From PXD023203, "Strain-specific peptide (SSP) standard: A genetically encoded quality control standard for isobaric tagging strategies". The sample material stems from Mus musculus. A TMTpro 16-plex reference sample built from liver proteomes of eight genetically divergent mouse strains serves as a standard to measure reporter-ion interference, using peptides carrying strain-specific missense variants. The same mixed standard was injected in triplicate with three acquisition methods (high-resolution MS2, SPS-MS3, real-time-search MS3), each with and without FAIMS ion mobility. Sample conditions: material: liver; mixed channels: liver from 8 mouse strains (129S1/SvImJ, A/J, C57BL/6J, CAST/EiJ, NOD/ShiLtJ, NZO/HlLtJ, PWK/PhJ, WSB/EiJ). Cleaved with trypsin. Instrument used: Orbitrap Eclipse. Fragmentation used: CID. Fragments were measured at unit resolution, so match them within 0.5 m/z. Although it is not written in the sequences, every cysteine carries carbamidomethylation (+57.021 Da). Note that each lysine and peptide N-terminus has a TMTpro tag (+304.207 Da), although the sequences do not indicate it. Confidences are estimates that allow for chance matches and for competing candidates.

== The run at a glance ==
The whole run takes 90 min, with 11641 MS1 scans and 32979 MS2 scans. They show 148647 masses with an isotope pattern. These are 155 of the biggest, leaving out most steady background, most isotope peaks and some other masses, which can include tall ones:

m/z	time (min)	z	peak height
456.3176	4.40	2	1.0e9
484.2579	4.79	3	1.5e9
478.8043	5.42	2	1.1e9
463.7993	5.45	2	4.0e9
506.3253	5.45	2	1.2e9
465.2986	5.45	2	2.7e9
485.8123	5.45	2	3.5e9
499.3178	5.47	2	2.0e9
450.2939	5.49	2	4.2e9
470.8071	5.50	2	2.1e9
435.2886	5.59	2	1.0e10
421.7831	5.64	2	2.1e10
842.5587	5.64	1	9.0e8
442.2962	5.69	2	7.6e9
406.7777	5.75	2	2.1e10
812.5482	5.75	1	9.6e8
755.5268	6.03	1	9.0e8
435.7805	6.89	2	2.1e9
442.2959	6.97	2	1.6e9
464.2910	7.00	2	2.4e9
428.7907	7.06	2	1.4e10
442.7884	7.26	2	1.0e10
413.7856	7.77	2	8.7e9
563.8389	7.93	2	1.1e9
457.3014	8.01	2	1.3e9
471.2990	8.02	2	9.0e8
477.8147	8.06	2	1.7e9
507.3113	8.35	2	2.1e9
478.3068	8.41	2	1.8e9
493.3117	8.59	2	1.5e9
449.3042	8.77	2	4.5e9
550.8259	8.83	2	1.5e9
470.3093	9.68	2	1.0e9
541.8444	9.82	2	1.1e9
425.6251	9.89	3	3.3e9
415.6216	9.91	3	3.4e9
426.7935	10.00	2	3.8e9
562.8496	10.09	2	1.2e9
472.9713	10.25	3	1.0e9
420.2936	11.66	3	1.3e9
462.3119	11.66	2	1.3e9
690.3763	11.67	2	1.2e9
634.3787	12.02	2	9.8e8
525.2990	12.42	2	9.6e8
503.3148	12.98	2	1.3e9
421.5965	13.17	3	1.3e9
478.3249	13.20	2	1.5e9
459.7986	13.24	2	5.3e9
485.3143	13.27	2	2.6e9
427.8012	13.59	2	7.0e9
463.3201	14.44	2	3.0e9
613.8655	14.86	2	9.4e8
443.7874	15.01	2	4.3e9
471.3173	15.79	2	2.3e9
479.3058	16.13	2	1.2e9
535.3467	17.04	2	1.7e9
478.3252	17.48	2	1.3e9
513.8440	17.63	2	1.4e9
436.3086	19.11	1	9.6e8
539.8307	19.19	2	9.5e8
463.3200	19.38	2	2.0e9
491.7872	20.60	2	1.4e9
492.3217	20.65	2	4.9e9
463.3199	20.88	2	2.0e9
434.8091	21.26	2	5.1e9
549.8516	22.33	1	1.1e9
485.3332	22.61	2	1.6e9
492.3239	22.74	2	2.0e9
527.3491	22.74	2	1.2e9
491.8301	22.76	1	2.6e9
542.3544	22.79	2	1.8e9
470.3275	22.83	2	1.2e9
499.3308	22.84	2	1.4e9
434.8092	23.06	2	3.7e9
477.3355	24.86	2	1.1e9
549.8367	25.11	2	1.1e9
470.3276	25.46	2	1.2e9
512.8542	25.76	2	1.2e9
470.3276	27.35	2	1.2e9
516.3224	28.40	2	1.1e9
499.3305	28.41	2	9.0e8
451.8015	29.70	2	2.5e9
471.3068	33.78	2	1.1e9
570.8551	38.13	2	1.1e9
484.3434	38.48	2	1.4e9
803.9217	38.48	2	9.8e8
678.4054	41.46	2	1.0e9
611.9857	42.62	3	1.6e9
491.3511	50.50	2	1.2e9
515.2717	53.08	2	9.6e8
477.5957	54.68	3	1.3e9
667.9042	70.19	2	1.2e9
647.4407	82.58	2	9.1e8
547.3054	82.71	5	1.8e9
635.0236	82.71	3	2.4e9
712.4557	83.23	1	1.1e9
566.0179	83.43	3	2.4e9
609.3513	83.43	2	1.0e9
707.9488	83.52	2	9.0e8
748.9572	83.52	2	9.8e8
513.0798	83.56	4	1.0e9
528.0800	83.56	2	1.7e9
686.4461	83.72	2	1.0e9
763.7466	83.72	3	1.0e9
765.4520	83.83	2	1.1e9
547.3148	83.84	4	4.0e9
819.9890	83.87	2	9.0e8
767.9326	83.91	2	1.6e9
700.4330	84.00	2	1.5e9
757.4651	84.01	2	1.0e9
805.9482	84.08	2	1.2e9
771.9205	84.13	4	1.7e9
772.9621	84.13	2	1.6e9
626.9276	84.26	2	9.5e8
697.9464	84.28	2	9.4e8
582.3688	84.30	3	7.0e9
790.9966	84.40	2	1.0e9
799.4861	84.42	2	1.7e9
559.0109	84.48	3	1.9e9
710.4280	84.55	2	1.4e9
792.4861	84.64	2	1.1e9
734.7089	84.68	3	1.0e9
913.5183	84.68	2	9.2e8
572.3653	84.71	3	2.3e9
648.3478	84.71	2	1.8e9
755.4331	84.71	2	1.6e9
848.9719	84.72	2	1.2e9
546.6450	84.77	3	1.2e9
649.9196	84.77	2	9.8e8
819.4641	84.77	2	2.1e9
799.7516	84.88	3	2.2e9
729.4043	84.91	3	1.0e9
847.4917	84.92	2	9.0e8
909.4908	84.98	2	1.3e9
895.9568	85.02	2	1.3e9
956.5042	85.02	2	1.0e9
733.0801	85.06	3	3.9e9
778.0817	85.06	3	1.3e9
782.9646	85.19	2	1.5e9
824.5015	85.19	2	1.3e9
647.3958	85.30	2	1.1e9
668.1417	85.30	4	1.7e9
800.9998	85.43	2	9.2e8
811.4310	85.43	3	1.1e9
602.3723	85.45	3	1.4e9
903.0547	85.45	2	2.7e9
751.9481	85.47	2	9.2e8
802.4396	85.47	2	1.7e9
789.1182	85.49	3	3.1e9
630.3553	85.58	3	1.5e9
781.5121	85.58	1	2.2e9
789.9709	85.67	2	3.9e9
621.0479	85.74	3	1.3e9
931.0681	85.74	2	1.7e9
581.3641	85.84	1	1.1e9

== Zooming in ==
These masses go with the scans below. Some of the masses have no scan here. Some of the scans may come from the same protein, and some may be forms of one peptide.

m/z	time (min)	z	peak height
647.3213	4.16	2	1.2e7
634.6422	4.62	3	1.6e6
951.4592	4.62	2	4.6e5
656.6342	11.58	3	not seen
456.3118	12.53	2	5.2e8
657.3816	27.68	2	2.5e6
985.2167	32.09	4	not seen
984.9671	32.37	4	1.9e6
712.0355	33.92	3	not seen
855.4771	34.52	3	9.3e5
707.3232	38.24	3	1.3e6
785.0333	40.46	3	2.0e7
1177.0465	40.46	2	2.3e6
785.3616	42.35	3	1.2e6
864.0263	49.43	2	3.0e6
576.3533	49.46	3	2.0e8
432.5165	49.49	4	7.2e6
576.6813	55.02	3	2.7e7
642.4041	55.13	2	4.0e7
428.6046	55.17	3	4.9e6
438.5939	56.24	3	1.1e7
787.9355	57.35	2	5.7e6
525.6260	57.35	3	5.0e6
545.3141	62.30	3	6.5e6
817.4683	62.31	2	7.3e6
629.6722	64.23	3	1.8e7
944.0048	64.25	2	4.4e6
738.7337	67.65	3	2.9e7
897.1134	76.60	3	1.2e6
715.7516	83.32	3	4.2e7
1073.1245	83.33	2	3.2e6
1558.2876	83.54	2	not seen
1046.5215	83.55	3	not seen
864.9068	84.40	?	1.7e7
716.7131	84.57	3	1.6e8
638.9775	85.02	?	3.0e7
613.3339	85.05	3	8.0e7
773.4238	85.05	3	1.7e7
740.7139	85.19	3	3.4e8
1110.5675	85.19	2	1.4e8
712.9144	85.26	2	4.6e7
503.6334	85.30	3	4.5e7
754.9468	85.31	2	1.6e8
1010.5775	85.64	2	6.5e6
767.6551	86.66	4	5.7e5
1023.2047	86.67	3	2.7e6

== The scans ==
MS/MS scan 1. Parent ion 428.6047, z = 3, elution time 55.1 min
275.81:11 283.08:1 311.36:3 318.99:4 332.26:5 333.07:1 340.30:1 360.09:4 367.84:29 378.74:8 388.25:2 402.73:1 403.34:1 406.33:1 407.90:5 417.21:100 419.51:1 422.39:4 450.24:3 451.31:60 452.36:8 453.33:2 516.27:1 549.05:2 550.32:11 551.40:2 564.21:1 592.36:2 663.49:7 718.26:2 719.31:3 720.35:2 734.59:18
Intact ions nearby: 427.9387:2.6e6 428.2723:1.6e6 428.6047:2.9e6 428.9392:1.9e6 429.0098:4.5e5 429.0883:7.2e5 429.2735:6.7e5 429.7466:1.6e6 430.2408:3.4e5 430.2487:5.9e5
Annotation:
ion	m/z
y1	451.31
y2	550.32
y2++	275.81
y3++	311.36
b4	663.49
b4++	332.26
b5	734.59
b5++	367.84
b6++	417.21
y1 isotope	452.36
y2 isotope	551.40
Best candidate: VGMAAVK (0.98)
From: Long-chain fatty acid transport protein 5 (Slc27a5, Q4LDG0)

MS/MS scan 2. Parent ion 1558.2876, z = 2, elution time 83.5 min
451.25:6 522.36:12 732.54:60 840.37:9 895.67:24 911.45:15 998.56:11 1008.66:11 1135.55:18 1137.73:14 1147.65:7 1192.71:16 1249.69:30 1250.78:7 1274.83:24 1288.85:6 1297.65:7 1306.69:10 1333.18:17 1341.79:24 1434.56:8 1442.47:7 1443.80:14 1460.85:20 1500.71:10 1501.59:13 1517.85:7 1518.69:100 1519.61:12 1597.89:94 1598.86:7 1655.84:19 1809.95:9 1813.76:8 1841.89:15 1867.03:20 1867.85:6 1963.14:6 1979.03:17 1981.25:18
Annotation:
ion	m/z
y1	451.25
y2	522.36
y4	732.54
y5	895.67
y6	1008.66
y7	1137.73
y8	1274.83
y9	1460.85
y10	1597.89
y12	1809.95
y13	1867.03
y14	1981.25
y20++	1341.79
b4	840.37
b5	911.45
b6	998.56
b7	1135.55
b8	1249.69
b9	1306.69
b11	1518.69
b12	1655.84
b13	1841.89
b14	1979.03
b17++	1192.71
b19++	1297.65
y9-NH3	1443.80
y14-H2O	1963.14
b11-H2O	1500.71
b8 isotope	1250.78
b11 isotope	1519.61
y10 isotope	1598.86
y13 isotope	1867.85
Best candidate: EWGYASHNGPDHWHELYPIAK (0.99)
From: Carbonic anhydrase 3 (Ca3, P16015)

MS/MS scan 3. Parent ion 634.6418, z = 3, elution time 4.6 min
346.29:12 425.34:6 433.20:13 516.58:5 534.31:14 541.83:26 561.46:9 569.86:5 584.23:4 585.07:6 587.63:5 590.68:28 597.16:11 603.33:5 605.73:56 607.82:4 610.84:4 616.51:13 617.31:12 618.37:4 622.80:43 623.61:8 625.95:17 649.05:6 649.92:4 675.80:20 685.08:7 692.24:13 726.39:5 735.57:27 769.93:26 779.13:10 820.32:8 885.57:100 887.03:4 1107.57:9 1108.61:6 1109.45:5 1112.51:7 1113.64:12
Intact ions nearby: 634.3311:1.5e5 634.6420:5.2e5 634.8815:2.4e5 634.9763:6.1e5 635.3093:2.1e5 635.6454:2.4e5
Annotation:
ion	m/z
y3	346.29
y4	433.20
y5	534.31
y7	692.24
y9	820.32
b8++	541.83
b10++	605.73
b12++	685.08
b13++	735.57
b14++	779.13
b16++	885.57
y13-H2O++	603.33
b9-H2O++	561.46
b12-H2O++	675.80
b13-H2O++	726.39
b14-H2O++	769.93
Best candidate: TGSESSQTGASATSGRN (0.90)
From: Eukaryotic translation initiation factor 4B (Eif4b, Q8BGD9)

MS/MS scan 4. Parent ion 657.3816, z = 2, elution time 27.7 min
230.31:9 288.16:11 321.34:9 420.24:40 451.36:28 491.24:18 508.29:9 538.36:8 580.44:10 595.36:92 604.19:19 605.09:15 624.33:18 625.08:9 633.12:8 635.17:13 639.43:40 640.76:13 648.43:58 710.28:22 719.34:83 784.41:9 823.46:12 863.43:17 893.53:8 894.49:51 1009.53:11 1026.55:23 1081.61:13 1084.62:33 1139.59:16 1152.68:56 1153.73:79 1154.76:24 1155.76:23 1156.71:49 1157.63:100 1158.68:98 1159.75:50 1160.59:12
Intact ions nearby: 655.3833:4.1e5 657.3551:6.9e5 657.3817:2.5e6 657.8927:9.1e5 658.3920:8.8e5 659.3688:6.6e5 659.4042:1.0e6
Annotation:
ion	m/z
y1	451.36
y2	508.29
y3	595.36
y4	710.28
y5	823.46
y6	894.49
b1	420.24
b2	491.24
b3	604.19
b4	719.34
b6	863.43
prec-H2O++	648.43
Best candidate: DALDSGK (0.99)
From: Tyrosine aminotransferase (Tat, Q8QZR1)

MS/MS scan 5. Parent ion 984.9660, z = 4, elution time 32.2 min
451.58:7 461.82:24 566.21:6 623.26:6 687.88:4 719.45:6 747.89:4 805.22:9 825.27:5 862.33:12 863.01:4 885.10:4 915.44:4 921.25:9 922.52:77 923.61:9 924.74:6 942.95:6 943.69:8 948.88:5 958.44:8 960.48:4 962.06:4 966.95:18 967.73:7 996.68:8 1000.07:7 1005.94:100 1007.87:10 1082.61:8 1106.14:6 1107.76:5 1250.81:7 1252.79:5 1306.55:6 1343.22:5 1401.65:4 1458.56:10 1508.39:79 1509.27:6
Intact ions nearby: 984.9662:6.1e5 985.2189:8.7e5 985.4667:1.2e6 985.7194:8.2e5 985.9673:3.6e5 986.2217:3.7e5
Annotation:
ion	m/z
y2	566.21
y3	623.26
y5	825.27
y6	922.52
y6++	461.82
y20++	1107.76
y25++	1343.22
b9	1252.79
b12++	747.89
b13++	805.22
b14++	862.33
b19++	1082.61
b27++	1458.56
b28++	1508.39
b28+++	1005.94
b27-H2O+++ or y27+++	966.95
y6 isotope	923.61
Best candidate: HAEQNGPVDGQGDNPGSQAAEHGADTAVPSDGDK (0.90)
From: Heat shock 70 kDa protein 4 (Hspa4, Q61316)

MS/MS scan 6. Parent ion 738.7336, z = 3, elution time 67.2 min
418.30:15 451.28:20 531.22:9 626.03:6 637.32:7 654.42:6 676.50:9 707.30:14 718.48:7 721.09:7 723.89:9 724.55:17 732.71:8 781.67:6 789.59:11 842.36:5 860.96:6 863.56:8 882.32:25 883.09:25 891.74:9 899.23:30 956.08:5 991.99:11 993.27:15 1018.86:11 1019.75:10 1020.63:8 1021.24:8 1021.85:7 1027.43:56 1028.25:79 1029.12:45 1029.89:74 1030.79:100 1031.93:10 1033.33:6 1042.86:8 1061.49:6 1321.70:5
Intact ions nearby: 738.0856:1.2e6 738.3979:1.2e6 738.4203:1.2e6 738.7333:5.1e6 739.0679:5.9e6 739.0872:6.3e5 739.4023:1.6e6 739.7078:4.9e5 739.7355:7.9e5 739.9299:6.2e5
Annotation:
ion	m/z
y1	451.28
y3	637.32
y5	863.56
y14++	842.36
y15++	899.23
b1	418.30
b2	531.22
b10++	626.03
b11++	676.50
b13++	789.59
b15++	882.32
prec-H2O+++	732.71
Best candidate: IIAEGANGPTTPEADK with a sodium ion in place of a proton (+21.982 Da); the site is not settled (0.40) / something unlisted (0.60)
From: Glutamate dehydrogenase 1, mitochondrial (Glud1, P26443), if the peptide is right

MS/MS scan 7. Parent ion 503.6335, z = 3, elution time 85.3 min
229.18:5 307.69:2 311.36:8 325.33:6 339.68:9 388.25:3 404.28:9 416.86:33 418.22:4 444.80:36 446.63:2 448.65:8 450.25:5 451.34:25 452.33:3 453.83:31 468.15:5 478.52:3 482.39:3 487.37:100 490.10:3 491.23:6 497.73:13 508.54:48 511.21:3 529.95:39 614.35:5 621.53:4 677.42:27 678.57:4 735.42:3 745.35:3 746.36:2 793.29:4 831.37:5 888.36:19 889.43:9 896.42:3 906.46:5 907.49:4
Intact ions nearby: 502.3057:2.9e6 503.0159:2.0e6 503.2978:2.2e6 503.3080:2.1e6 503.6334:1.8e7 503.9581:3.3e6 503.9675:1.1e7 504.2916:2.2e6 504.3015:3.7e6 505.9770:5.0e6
Annotation:
ion	m/z
y1	451.34
y2	508.54
y3	621.53
y3++	311.36
y4++	339.68
y5	735.42
y6++	416.86
b1	491.23
b2	677.42
b4	831.37
b5	888.36
b5++	444.80
b7++	529.95
prec-H2O+++	497.73
y1 isotope	452.33
b5 isotope	889.43
Best candidate: WWPGGLGK (0.99)
From: Peroxisomal acyl-coenzyme A oxidase 1 (Acox1, Q9R0H0)

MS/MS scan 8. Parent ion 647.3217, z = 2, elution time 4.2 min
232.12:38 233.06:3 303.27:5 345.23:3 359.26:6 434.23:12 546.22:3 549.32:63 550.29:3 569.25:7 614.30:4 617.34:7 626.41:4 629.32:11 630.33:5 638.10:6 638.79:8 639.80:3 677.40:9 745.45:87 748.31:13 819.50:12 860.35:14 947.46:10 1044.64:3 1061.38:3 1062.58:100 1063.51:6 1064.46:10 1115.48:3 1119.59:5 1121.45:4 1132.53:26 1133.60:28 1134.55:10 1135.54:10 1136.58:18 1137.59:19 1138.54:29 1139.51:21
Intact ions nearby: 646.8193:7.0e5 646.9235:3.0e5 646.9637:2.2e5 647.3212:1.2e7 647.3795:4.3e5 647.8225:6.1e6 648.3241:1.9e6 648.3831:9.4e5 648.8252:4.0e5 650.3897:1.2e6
Annotation:
ion	m/z
y2	232.12
y5	546.22
y6	617.34
y8	745.45
y9	860.35
b1	434.23
b2	549.32
b4	677.40
b5	748.31
b6	819.50
b7	947.46
b8	1062.58
b9	1119.59
b8-H2O	1044.64
b2 isotope	550.29
b8 isotope	1063.51
Best candidate: EDGAAAQDGR (0.99)
From: Synaptojanin-2-binding protein (Synj2bp, Q9D6K5)

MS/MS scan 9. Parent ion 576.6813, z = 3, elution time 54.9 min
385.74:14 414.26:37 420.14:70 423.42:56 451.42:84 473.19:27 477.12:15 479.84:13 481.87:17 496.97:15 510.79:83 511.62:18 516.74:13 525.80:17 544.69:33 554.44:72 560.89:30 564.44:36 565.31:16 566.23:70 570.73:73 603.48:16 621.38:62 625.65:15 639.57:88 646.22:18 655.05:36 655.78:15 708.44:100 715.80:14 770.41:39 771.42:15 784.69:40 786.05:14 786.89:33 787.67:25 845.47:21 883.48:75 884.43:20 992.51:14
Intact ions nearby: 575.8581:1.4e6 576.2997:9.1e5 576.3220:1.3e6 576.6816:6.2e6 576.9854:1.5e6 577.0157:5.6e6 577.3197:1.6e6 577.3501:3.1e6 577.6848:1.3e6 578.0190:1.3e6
Annotation:
ion	m/z
y1	451.42
y2	564.44
y3	621.38
y4	708.44
y5	845.47
y5++	423.42
y6++	479.84
y10++	655.05
b1	420.14
b2	477.12
b5	770.41
b6	883.48
b7++	510.79
b8++	554.44
b10++	639.57
b5++ or y8+++	385.74
prec-H2O+++	570.73
y2 isotope	565.31
b5 isotope	771.42
b6 isotope	884.43
Best candidate: N(deam)GPPVIHSGIK (0.98)
From: Uricase (Uox, P25688)

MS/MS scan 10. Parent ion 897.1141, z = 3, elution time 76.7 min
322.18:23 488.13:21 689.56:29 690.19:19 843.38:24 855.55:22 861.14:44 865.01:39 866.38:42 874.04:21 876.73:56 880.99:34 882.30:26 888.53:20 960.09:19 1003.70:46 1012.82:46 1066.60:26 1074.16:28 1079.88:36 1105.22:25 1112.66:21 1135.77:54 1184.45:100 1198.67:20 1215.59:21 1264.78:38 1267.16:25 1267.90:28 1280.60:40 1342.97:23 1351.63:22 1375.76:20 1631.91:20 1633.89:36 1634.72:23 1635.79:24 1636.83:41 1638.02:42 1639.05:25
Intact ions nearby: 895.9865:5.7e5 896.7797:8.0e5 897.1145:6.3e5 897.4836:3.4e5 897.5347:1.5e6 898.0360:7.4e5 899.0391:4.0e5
Annotation:
ion	m/z
y2	322.18
y7	880.99
y10	1198.67
y14++	843.38
y18++	1066.60
b5	866.38
b9++	689.56
b15++	1012.82
b18++	1184.45
b6 or b15-H2O++	1003.70
Best candidate: DHPVIHPNYLSTETDVEDFR isolated at M+1 (0.85) / something unlisted (0.15)
From: Choline dehydrogenase, mitochondrial (Chdh, Q8BJ64)

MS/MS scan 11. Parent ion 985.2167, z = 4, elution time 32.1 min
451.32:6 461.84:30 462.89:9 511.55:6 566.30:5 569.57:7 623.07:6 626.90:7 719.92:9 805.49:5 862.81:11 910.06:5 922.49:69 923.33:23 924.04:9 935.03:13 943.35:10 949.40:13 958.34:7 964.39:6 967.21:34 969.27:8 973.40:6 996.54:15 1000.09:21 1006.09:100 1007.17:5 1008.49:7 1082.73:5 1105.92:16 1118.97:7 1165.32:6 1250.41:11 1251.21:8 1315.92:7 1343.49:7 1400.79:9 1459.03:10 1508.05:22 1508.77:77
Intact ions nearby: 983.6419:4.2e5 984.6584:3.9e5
Annotation:
ion	m/z
y1	451.32
y2	566.30
y6	922.49
y6++	461.84
y7++	511.55
y23++	1250.41
y25++	1343.49
y26++	1400.79
y27+++	967.21
b8++	569.57
b9++	626.90
b13++	805.49
b14++	862.81
b19++	1082.73
b26+++	949.40
b27++	1459.03
b28++	1508.05
b28+++	1006.09
b31+++	1105.92
y6 isotope	923.33
Best candidate: HAEQNGPVDGQGDNPGSQAAEHGADTAVPSDGDK isolated at M+1 (0.40) / HAEQN(deam)GPVDGQGDNPGSQAAEHGADTAVPSDGDK (0.25) / HAEQNGPVDGQGDN(deam)PGSQAAEHGADTAVPSDGDK (0.05) / HAEQNGPVDGQ(deam)GDNPGSQAAEHGADTAVPSDGDK (0.05) / something unlisted (0.25)
From: Heat shock 70 kDa protein 4 (Hspa4, Q61316)

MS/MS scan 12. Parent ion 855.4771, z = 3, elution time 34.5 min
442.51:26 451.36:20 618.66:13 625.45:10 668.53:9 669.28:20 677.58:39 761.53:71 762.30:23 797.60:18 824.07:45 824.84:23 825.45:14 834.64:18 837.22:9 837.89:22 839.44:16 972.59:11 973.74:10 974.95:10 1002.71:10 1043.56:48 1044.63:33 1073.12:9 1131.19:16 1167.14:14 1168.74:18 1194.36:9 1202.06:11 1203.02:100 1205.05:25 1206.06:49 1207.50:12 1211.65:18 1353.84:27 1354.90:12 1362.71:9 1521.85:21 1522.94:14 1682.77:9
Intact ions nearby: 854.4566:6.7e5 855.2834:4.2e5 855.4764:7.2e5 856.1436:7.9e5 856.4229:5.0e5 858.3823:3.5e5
Annotation:
ion	m/z
y1	451.36
y2++	442.51
y6	1353.84
y6++	677.58
y8	1521.85
y8++	761.53
y14++	1002.71
b8	972.59
b9	1043.56
b11	1211.65
b9 isotope	1044.63
y6 isotope	1354.90
y8 isotope	1522.94
Best candidate: GQAGPEGAAPAPEEDKK (0.90)
From: Hypoxia up-regulated protein 1 (Hyou1, Q9JKR6)

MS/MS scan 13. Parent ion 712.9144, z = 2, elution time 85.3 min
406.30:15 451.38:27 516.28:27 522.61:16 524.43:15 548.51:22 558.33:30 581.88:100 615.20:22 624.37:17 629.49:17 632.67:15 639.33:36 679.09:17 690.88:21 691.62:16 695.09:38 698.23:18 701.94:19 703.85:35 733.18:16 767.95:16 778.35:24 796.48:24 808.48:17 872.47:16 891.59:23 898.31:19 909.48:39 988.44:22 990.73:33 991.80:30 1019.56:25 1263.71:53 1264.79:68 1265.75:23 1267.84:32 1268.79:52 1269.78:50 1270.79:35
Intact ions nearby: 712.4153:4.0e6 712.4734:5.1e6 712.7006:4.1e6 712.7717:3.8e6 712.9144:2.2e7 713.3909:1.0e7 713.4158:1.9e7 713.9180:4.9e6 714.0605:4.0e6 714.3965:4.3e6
Annotation:
ion	m/z
y4	516.28
y5	629.49
y8	872.47
y9	1019.56
b1	406.30
b3	624.37
b5	796.48
b6	909.48
b8++	581.88
b5-H2O	778.35
b6-H2O	891.59
prec-H2O++	703.85
Best candidate: TFAATIPRPF (0.99)
From: Phenylalanine-4-hydroxylase (Pah, P16331)

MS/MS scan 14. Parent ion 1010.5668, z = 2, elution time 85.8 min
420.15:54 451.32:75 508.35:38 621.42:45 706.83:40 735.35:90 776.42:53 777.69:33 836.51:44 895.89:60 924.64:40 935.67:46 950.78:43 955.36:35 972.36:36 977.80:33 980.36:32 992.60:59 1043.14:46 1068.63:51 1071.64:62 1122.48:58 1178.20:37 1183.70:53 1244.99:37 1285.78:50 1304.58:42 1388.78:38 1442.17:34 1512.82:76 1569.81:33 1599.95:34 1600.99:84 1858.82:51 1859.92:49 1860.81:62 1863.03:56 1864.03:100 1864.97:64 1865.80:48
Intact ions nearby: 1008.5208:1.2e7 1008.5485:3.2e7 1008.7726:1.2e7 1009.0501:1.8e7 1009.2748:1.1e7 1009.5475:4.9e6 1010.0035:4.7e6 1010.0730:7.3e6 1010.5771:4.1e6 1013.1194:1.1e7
Annotation:
ion	m/z
y1	451.32
y2	508.35
y3	621.42
y4	735.35
y5	836.51
y11	1600.99
b1	420.15
b5	924.64
b6	1071.64
b8	1285.78
b10	1512.82
b11	1569.81
Best candidate: DN(deam)LEFFLTNLGK (0.65) / something unlisted (0.35)
From: Fatty acid synthase (Fasn, P19096), if the peptide is right

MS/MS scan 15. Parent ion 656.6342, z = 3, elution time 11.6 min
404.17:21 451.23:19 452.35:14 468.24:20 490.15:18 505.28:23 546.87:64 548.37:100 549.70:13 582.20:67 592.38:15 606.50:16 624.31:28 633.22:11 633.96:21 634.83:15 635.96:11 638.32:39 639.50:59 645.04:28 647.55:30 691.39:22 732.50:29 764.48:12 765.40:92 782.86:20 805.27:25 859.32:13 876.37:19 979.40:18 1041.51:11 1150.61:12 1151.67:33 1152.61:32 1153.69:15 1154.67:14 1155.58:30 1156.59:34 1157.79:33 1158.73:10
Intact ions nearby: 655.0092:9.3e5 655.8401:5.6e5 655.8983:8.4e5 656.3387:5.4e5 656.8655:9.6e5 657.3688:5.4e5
Annotation:
ion	m/z
y4	404.17
y7	691.39
y8	805.27
y9	876.37
b7	979.40
b8++	546.87
b9++	582.20
b10++	639.50
b12++	732.50
b13++	782.86
y5 or a3	505.28
Best candidate: GGNESDDLANGETGGDR (0.90)
From: Transport and Golgi organization protein 1 homolog (Mia3, Q8BI84)

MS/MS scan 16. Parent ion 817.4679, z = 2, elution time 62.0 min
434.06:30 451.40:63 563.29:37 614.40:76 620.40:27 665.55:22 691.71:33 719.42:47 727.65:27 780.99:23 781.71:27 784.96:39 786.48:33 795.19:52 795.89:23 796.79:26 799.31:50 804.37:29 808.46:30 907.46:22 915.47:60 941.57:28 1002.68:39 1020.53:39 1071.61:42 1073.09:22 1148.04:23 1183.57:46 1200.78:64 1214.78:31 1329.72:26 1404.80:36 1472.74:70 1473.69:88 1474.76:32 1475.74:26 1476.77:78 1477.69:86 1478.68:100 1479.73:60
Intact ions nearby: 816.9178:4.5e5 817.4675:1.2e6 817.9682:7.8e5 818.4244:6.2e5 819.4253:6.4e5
Annotation:
ion	m/z
y1	451.40
y2	614.40
y3	727.65
y5	915.47
y7	1071.61
y8	1200.78
b1	434.06
b2	563.29
b3	620.40
b4	719.42
b6	907.46
b7	1020.53
b8	1183.57
prec-H2O++	808.46
Best candidate: EEGVTSLYK (0.99)
From: Mitochondrial carnitine/acylcarnitine carrier protein (Slc25a20, Q9Z2Z6)

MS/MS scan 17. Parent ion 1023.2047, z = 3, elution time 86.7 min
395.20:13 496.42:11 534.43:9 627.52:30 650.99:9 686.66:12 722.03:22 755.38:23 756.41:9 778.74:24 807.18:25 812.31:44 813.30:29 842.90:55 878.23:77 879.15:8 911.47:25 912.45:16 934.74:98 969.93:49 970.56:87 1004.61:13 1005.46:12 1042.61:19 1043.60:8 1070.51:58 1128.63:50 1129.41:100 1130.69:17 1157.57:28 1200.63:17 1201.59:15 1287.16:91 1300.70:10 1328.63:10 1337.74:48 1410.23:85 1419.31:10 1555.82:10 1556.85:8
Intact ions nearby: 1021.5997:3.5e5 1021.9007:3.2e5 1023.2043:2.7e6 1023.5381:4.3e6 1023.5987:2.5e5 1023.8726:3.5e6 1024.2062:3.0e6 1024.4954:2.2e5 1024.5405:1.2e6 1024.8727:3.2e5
Annotation:
ion	m/z
y3	395.20
y4	496.42
y5	627.52
y6	755.38
y7	812.31
y8	911.47
y9	1042.61
y10	1129.41
y11	1200.63
b3	534.43
b11	1130.69
b13	1300.70
b13++	650.99
b14++	686.66
b15++	722.03
b16	1555.82
b16++	778.74
b17++	807.18
b18++	842.90
b19++	878.23
b20++	934.74
b24++	1128.63
b25++	1157.57
b27++	1287.16
b22-H2O++	1004.61
y20++ or b21++	969.93
y6 isotope	756.41
y7 isotope	813.30
y8 isotope	912.45
y9 isotope	1043.60
b16 isotope	1556.85
Best candidate: SAAPGGGSVAAAVAALGAALASMVGQMTYGR (0.99)
From: Formimidoyltransferase-cyclodeaminase (Ftcd, Q91XD4)

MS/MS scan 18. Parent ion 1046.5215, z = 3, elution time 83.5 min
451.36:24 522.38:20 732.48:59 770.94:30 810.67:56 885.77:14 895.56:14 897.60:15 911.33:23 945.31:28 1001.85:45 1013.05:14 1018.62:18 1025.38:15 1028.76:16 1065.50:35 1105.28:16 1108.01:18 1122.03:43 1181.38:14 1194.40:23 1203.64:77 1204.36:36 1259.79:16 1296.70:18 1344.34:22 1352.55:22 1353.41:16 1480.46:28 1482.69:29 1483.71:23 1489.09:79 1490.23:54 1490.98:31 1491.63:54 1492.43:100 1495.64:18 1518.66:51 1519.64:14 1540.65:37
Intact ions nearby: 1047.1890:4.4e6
Relative to scan 2, the neutral mass is about 21.98 Da heavier. Recurring here: that scan's b5, b11, y1, y2, y4 and y5. Shifted by that mass, divided by the ion's charge: that scan's b17++ to 1203.64, y8 to 1296.70, y9 to 1482.69, y20++ to 1352.55.
Annotation:
ion	m/z
y1	451.36
y2	522.38
y4	732.48
y5	895.56
y8	1296.70
y9	1482.69
y10++	810.67
y13++	945.31
y14++	1001.85
y19++	1259.79
y20++	1352.55
b5	911.33
b11	1518.66
b15++	1065.50
b16++	1122.03
b17++	1203.64
b20++	1344.34
y16-H2O++	1105.28
y9 isotope	1483.71
b11 isotope	1519.64
Best candidate: EWGYASHNGPDHWHELYPIAK with a sodium ion in place of a proton (+21.982 Da) (unlocalised) (0.90)
From: Carbonic anhydrase 3 (Ca3, P16015)

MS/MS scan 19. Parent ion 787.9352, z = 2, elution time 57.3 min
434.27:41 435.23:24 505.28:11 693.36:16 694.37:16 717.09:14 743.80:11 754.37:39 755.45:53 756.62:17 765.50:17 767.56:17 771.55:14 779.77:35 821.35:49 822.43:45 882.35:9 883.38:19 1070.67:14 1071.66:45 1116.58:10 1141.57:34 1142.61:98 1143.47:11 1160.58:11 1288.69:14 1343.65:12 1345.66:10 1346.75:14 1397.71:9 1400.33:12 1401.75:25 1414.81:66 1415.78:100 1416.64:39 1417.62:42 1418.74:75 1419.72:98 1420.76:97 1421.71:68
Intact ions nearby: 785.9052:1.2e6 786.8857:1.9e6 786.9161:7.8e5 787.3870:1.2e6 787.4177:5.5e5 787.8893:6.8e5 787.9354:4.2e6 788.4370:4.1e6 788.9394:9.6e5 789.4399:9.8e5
Annotation:
ion	m/z
y6	754.37
y7	882.35
y9	1070.67
y10	1141.57
b1	434.27
b2	505.28
b4	693.36
b5	821.35
Best candidate: EAGMQPQLQIR (0.99)
From: Hypoxia up-regulated protein 1 (Hyou1, Q9JKR6)

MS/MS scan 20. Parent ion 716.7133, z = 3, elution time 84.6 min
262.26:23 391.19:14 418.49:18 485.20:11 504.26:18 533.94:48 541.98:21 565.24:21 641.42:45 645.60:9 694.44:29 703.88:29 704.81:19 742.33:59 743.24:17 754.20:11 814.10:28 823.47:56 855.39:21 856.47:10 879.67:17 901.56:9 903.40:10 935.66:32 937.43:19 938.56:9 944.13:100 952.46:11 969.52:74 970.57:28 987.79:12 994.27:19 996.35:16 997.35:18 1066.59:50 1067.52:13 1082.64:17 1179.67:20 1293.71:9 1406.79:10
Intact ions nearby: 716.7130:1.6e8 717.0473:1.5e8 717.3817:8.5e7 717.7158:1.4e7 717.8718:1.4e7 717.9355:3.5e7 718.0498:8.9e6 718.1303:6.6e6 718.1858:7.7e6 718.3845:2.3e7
Annotation:
ion	m/z
y2	262.26
y3	391.19
y4	504.26
y5	641.42
y6	742.33
y7	855.39
y8	969.52
y8++	485.20
y9	1082.64
y9++	541.98
b1	418.49
b2	565.24
b3	694.44
b4	823.47
b5	937.43
b6	1066.59
b6++	533.94
b7	1179.67
b8	1293.71
b9	1406.79
b9++	703.88
b12++	879.67
b13++	944.13
b14++	987.79
b11-H2O++	814.10
y6 isotope	743.24
y7 isotope	856.47
b5 isotope	938.56
y8 isotope	970.57
b6 isotope	1067.52
Best candidate: LFEENEINLTHIESR (0.99)
From: Phenylalanine-4-hydroxylase (Pah, P16331)

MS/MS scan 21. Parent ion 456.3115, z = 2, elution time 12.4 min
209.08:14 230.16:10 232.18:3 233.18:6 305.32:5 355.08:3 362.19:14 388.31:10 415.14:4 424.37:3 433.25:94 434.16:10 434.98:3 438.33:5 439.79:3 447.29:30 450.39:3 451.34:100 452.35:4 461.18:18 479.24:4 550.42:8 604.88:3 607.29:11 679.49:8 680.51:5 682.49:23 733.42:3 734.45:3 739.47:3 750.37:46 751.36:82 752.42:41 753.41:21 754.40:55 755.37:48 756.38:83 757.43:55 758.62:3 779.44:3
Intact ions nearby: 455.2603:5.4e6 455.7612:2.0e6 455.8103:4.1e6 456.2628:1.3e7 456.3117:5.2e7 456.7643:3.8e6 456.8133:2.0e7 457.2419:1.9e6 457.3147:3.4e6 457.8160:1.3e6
Annotation: none made
Best candidate: unidentified

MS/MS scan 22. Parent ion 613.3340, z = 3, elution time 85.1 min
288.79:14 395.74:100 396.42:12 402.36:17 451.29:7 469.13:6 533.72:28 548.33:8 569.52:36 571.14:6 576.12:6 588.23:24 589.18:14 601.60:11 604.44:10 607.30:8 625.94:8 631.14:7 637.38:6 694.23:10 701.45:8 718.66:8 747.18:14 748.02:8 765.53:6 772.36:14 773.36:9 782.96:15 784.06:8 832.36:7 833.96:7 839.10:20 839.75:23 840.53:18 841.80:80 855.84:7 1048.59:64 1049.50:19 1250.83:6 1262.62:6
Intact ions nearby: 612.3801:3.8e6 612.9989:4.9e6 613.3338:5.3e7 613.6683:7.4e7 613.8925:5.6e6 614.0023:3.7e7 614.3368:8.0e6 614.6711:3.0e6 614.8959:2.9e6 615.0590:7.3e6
Annotation:
ion	m/z
y4	402.36
y5	588.23
y6	701.45
y8++	451.29
y9	1048.59
y11	1262.62
b2++	288.79
b4++	395.74
b5++	469.13
b6++	533.72
b7++	569.52
b8	1250.83
b8++	625.94
b10++	747.18
b11++	782.96
b12++	832.36
a2	548.33
y7 or b4-H2O	772.36
y9 isotope	1049.50
Best candidate: RDVDFEAIWGAVR (0.99)
From: Uricase (Uox, P25688)

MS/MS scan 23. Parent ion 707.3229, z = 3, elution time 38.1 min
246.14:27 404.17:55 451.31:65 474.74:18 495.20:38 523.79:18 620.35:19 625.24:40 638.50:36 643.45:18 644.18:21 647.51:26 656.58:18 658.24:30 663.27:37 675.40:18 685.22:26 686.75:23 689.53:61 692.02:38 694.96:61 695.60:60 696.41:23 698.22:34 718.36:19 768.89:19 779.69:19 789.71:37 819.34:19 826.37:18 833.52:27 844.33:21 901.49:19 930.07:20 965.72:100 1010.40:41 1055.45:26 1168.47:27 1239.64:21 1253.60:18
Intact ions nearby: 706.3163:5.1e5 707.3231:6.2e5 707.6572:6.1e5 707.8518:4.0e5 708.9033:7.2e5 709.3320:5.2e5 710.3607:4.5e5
Annotation:
ion	m/z
y8	826.37
b5	819.34
b12++	779.69
b13++	844.33
b14++	901.49
b15++	930.07
b16++	965.72
b11-H2O++	695.60
Best candidate: TVENATSGETLEENGAGD + a sodium ion in place of a proton (+21.982 Da) (site open) (0.40) / something unlisted (0.60)
From: Proliferation-associated protein 2G4 (Pa2g4, P50580), if the peptide is right

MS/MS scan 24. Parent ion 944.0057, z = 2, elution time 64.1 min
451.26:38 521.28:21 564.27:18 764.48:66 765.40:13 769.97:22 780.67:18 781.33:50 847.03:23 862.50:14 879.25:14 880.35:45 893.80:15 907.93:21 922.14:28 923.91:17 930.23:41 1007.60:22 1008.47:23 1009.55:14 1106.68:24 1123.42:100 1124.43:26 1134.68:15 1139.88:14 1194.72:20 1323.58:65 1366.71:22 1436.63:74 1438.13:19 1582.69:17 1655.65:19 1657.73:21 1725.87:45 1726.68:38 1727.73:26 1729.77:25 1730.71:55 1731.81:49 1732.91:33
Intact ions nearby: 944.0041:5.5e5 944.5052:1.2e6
Annotation:
ion	m/z
y1	451.26
y2	564.27
y4	764.48
y6	1007.60
y7	1106.68
y9	1366.71
b2	521.28
b4	781.33
b5	880.35
b6	1008.47
b7	1123.42
b9	1323.58
b10	1436.63
y5-NH3 or b5-H2O	862.50
y4 isotope	765.40
b6 isotope	1009.55
b7 isotope	1124.43
Best candidate: SEMEVQDAELK (0.99)
From: Proliferation-associated protein 2G4 (Pa2g4, P50580)

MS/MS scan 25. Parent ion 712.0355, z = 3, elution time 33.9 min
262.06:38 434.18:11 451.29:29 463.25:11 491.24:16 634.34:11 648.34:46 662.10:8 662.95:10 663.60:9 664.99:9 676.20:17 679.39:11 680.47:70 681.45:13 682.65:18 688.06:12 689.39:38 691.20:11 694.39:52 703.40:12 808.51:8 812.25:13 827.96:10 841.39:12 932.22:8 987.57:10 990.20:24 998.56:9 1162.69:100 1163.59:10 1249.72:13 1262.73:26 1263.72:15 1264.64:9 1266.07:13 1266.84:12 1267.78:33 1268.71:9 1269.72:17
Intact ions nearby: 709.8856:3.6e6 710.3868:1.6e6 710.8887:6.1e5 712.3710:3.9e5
Annotation:
ion	m/z
y2	262.06
y4	434.18
y6	634.34
y9	987.57
y13+++	463.25
Best candidate: AESGPRTAATDHSLGDSR isolated at M+2 (0.35) / something unlisted (0.65)
From: Trans-Golgi network integral membrane protein 1 (Tgoln1, Q62313), if the peptide is right

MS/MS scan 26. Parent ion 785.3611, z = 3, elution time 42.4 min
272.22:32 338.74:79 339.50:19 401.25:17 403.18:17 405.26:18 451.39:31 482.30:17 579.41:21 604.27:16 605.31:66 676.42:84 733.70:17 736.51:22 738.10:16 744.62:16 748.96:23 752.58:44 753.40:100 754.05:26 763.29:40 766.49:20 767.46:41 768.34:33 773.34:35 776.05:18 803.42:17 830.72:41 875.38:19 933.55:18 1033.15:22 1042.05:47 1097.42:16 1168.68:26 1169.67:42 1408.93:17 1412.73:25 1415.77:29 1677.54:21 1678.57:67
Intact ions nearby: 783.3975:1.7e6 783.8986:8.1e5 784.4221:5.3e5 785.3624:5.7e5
Annotation:
ion	m/z
y2	272.22
y4	482.30
y5	579.41
y6	676.42
y6++	338.74
y7++	403.18
y14++	763.29
y17++	875.38
b3	605.31
b14	1678.57
b18++	1042.05
y14-H2O++	754.05
b13-H2O++	766.49
b18-H2O++	1033.15
Best candidate: GDQPGASGDN(deam)DDDEPPPLPR (0.80) / something unlisted (0.20)
From: Membrane-associated progesterone receptor component 1 (Pgrmc1, O55022), if the peptide is right

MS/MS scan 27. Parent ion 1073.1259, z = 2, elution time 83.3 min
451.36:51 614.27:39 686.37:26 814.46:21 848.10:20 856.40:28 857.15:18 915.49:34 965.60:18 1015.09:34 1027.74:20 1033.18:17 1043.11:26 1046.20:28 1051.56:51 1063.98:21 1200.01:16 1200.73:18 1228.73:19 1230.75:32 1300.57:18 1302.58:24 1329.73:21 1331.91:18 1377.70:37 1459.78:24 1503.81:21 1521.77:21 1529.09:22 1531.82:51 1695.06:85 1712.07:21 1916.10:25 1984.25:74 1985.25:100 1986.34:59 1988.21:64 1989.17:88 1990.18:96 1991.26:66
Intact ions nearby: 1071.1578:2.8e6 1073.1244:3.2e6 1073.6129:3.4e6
Compared with scan 16, the neutral mass is about 511.32 Da heavier. The peaks in common include that scan's y1, y2, y5 and y8. Shifted by that mass: scan 16's b4 to 1230.75 (b8 here), b7 to 1531.82 (b11 here), b8 to 1695.06 (b12 here).
Annotation:
ion	m/z
y1	451.36
y2	614.27
y4	814.46
y5	915.49
y8	1200.73
y9	1329.73
y12	1712.07
y12++	856.40
b8	1230.75
b9	1331.91
b11	1531.82
b12	1695.06
a11	1503.81
prec-H2O++	1063.98
Best candidate: ELIREEGVTSLYK (0.99)
From: Mitochondrial carnitine/acylcarnitine carrier protein (Slc25a20, Q9Z2Z6)

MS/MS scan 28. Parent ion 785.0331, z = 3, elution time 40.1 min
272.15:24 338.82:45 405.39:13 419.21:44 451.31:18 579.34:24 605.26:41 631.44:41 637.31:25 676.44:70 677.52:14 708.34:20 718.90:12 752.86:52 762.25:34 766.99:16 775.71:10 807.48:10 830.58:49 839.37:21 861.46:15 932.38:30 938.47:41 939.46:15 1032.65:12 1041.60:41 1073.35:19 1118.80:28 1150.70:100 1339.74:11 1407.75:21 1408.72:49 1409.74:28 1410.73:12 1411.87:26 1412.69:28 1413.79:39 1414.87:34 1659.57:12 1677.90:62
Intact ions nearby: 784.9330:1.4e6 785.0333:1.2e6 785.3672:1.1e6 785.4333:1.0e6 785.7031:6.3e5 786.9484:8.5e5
Annotation:
ion	m/z
y2	272.15
y5	579.34
y6	676.44
y6++	338.82
y10	1150.70
y13++	718.90
y14++	762.25
b3	605.26
b14	1677.90
b14++	839.37
b18++	1041.60
b12-H2O++	708.34
b14-H2O	1659.57
b18-H2O++	1032.65
b6 or b14-H2O++	830.58
y6 isotope	677.52
Best candidate: GDQPGASGDNDDDEPPPLPR (0.90)
From: Membrane-associated progesterone receptor component 1 (Pgrmc1, O55022)

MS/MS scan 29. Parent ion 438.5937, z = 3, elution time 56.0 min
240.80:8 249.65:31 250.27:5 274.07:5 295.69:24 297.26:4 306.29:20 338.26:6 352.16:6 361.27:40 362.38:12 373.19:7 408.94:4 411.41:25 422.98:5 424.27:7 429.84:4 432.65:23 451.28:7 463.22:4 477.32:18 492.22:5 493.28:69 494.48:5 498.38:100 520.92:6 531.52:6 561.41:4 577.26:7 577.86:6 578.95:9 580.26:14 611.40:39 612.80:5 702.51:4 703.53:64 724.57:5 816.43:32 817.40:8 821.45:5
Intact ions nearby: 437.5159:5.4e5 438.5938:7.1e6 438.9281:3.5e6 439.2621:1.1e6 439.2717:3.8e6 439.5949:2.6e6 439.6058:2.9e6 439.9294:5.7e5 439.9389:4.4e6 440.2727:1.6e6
Annotation:
ion	m/z
y3	361.27
y4	498.38
y4++	249.65
y5	611.40
y5++	306.29
y6	724.57
y7	821.45
y7++	411.41
b2	493.28
b3++	295.69
b4	703.53
b5	816.43
b5++	408.94
b7++	520.92
prec-H2O+++	432.65
b2 isotope	494.48
b5 isotope	817.40
Best candidate: GMPLLHSVR (0.99)
From: Long-chain fatty acid transport protein 5 (Slc27a5, Q4LDG0)

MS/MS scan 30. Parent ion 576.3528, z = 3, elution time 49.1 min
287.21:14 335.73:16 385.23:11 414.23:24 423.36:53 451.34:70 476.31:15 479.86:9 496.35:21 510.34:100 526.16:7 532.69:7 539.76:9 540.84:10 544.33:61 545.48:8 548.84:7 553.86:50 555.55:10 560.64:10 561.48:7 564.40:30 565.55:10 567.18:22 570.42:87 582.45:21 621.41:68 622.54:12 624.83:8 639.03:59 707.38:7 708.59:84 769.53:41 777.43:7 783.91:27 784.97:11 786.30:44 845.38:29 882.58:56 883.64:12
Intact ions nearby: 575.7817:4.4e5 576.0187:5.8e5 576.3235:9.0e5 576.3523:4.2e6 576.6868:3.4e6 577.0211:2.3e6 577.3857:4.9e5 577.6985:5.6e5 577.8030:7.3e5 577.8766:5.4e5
Relative to scan 9, the neutral mass is about 0.99 Da lighter. The peaks in common include that scan's b7++, y1, y2, y3, y4, y5++ and y6++.
Annotation:
ion	m/z
y1	451.34
y2	564.40
y3	621.41
y4	708.59
y5++	423.36
y6++	479.86
b2	476.31
b3++	287.21
b4++	335.73
b5	769.53
b5++	385.23
b6	882.58
b7++	510.34
b8++	553.86
b9++	582.45
b10++	639.03
prec-H2O+++	570.42
y2 isotope	565.55
y3 isotope	622.54
b6 isotope	883.64
Best candidate: NGPPVIHSGIK (0.99)
From: Uricase (Uox, P25688)

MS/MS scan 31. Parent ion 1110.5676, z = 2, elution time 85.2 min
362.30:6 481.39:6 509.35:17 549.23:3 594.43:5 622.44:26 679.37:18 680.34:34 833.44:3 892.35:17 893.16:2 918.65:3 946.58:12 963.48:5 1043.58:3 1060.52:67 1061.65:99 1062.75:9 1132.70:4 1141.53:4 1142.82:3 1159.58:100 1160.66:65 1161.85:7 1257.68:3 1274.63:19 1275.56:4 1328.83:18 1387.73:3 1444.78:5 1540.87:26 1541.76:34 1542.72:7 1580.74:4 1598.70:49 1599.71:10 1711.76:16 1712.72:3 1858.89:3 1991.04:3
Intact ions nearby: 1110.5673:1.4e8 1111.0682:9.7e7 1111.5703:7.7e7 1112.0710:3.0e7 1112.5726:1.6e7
Annotation:
ion	m/z
y5	549.23
y6	680.34
y8	892.35
y9	963.48
y10	1060.52
y11	1159.58
y12	1274.63
y13	1387.73
y14	1444.78
y15	1541.76
y16	1598.70
y17	1711.76
y18	1858.89
b1	362.30
b2	509.35
b3	622.44
b4	679.37
b6	833.44
b7	946.58
b8	1061.65
b10	1257.68
b11	1328.83
b13	1540.87
y11-H2O	1141.53
y16-H2O	1580.74
b9-H2O	1142.82
a2	481.39
a3	594.43
a7	918.65
a9	1132.70
y8 isotope	893.16
b8 isotope	1062.75
y12 isotope	1275.56
y15 isotope	1542.72
y16 isotope	1599.71
y17 isotope	1712.72
Best candidate: GFIGPGIDVPAPDMSTGER (0.99)
From: Glutamate dehydrogenase 1, mitochondrial (Glud1, P26443)

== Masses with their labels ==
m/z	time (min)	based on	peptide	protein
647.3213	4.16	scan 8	EDGAAAQDGR	Synj2bp
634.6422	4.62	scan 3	TGSESSQTGASATSGRN	Eif4b
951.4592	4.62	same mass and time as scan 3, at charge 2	TGSESSQTGASATSGRN	Eif4b
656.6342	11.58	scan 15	GGNESDDLANGETGGDR	Mia3
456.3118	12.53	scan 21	unknown	-
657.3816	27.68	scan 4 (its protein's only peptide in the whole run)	DALDSGK	Tat (rests on one peptide)
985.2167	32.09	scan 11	HAEQNGPVDGQGDNPGSQAAEHGADTAVPSDGDK isolated at M+1 (modification uncertain)	Hspa4
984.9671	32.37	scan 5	HAEQNGPVDGQGDNPGSQAAEHGADTAVPSDGDK	Hspa4
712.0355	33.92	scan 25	AESGPRTAATDHSLGDSR isolated at M+2 (only a guess)	Tgoln1, if the peptide is right
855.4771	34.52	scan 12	GQAGPEGAAPAPEEDKK	Hyou1
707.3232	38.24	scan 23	TVENATSGETLEENGAGD, carrying a sodium ion in place of a proton (+21.982 Da) at an undetermined site (only a guess)	Pa2g4, if the peptide is right
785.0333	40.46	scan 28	GDQPGASGDNDDDEPPPLPR	Pgrmc1
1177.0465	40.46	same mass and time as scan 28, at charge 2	GDQPGASGDNDDDEPPPLPR	Pgrmc1
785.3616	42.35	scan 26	GDQPGASGDN(deam)DDDEPPPLPR (uncertain)	Pgrmc1, if the peptide is right
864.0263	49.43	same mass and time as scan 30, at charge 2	NGPPVIHSGIK	Uox
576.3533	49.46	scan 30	NGPPVIHSGIK	Uox
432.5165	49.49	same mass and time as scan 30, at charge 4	NGPPVIHSGIK	Uox
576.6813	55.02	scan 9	N(deam)GPPVIHSGIK	Uox
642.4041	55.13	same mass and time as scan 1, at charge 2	VGMAAVK	Slc27a5
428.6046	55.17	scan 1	VGMAAVK	Slc27a5
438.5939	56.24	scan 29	GMPLLHSVR	Slc27a5
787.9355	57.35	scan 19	EAGMQPQLQIR	Hyou1
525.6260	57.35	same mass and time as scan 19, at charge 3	EAGMQPQLQIR	Hyou1
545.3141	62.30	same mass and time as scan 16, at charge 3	EEGVTSLYK	Slc25a20
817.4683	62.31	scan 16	EEGVTSLYK	Slc25a20
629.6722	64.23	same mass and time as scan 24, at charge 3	SEMEVQDAELK	Pa2g4
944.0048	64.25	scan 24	SEMEVQDAELK	Pa2g4
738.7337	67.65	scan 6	IIAEGANGPTTPEADK with a sodium ion in place of a proton (+21.982 Da); the site is not settled (only a guess)	Glud1, if the peptide is right
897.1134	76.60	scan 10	DHPVIHPNYLSTETDVEDFR isolated at M+1	Chdh
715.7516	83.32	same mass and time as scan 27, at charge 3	ELIREEGVTSLYK	Slc25a20
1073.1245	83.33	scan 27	ELIREEGVTSLYK	Slc25a20
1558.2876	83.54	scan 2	EWGYASHNGPDHWHELYPIAK	Ca3
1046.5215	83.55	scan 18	EWGYASHNGPDHWHELYPIAK + a sodium ion in place of a proton (+21.982 Da) (site open)	Ca3
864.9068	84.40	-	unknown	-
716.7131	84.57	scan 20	LFEENEINLTHIESR	Pah
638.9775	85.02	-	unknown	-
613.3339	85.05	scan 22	RDVDFEAIWGAVR	Uox
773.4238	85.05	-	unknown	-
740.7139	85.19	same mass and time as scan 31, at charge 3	GFIGPGIDVPAPDMSTGER	Glud1
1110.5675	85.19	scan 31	GFIGPGIDVPAPDMSTGER	Glud1
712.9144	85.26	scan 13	TFAATIPRPF	Pah
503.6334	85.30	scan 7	WWPGGLGK	Acox1
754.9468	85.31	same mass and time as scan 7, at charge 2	WWPGGLGK	Acox1
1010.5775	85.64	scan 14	DN(deam)LEFFLTNLGK (uncertain)	Fasn, if the peptide is right
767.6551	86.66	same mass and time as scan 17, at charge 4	SAAPGGGSVAAAVAALGAALASMVGQMTYGR	Ftcd
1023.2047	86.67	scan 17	SAAPGGGSVAAAVAALGAALASMVGQMTYGR	Ftcd

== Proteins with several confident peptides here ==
- Scans 1 and 29: 2 peptides of Long-chain fatty acid transport protein 5 (Slc27a5, Q4LDG0). These scans cover residues 209-217 and 593-599 of its 689 residues.
- Scans 9, 22 and 30: 2 peptides of Uricase (Uox, P25688). These scans cover residues 148-158 and 202-214 of its 303 residues.
- Scans 12 and 19: 2 peptides of Hypoxia up-regulated protein 1 (Hyou1, Q9JKR6). These scans cover residues 252-262 and 670-686 of its 999 residues.
- Scans 13 and 20: 2 peptides of Phenylalanine-4-hydroxylase (Pah, P16331). These scans cover residues 54-68 and 401-410 of its 453 residues.
- Scans 16 and 27: 2 peptides of Mitochondrial carnitine/acylcarnitine carrier protein (Slc25a20, Q9Z2Z6). These scans cover residues 255-267 of its 301 residues.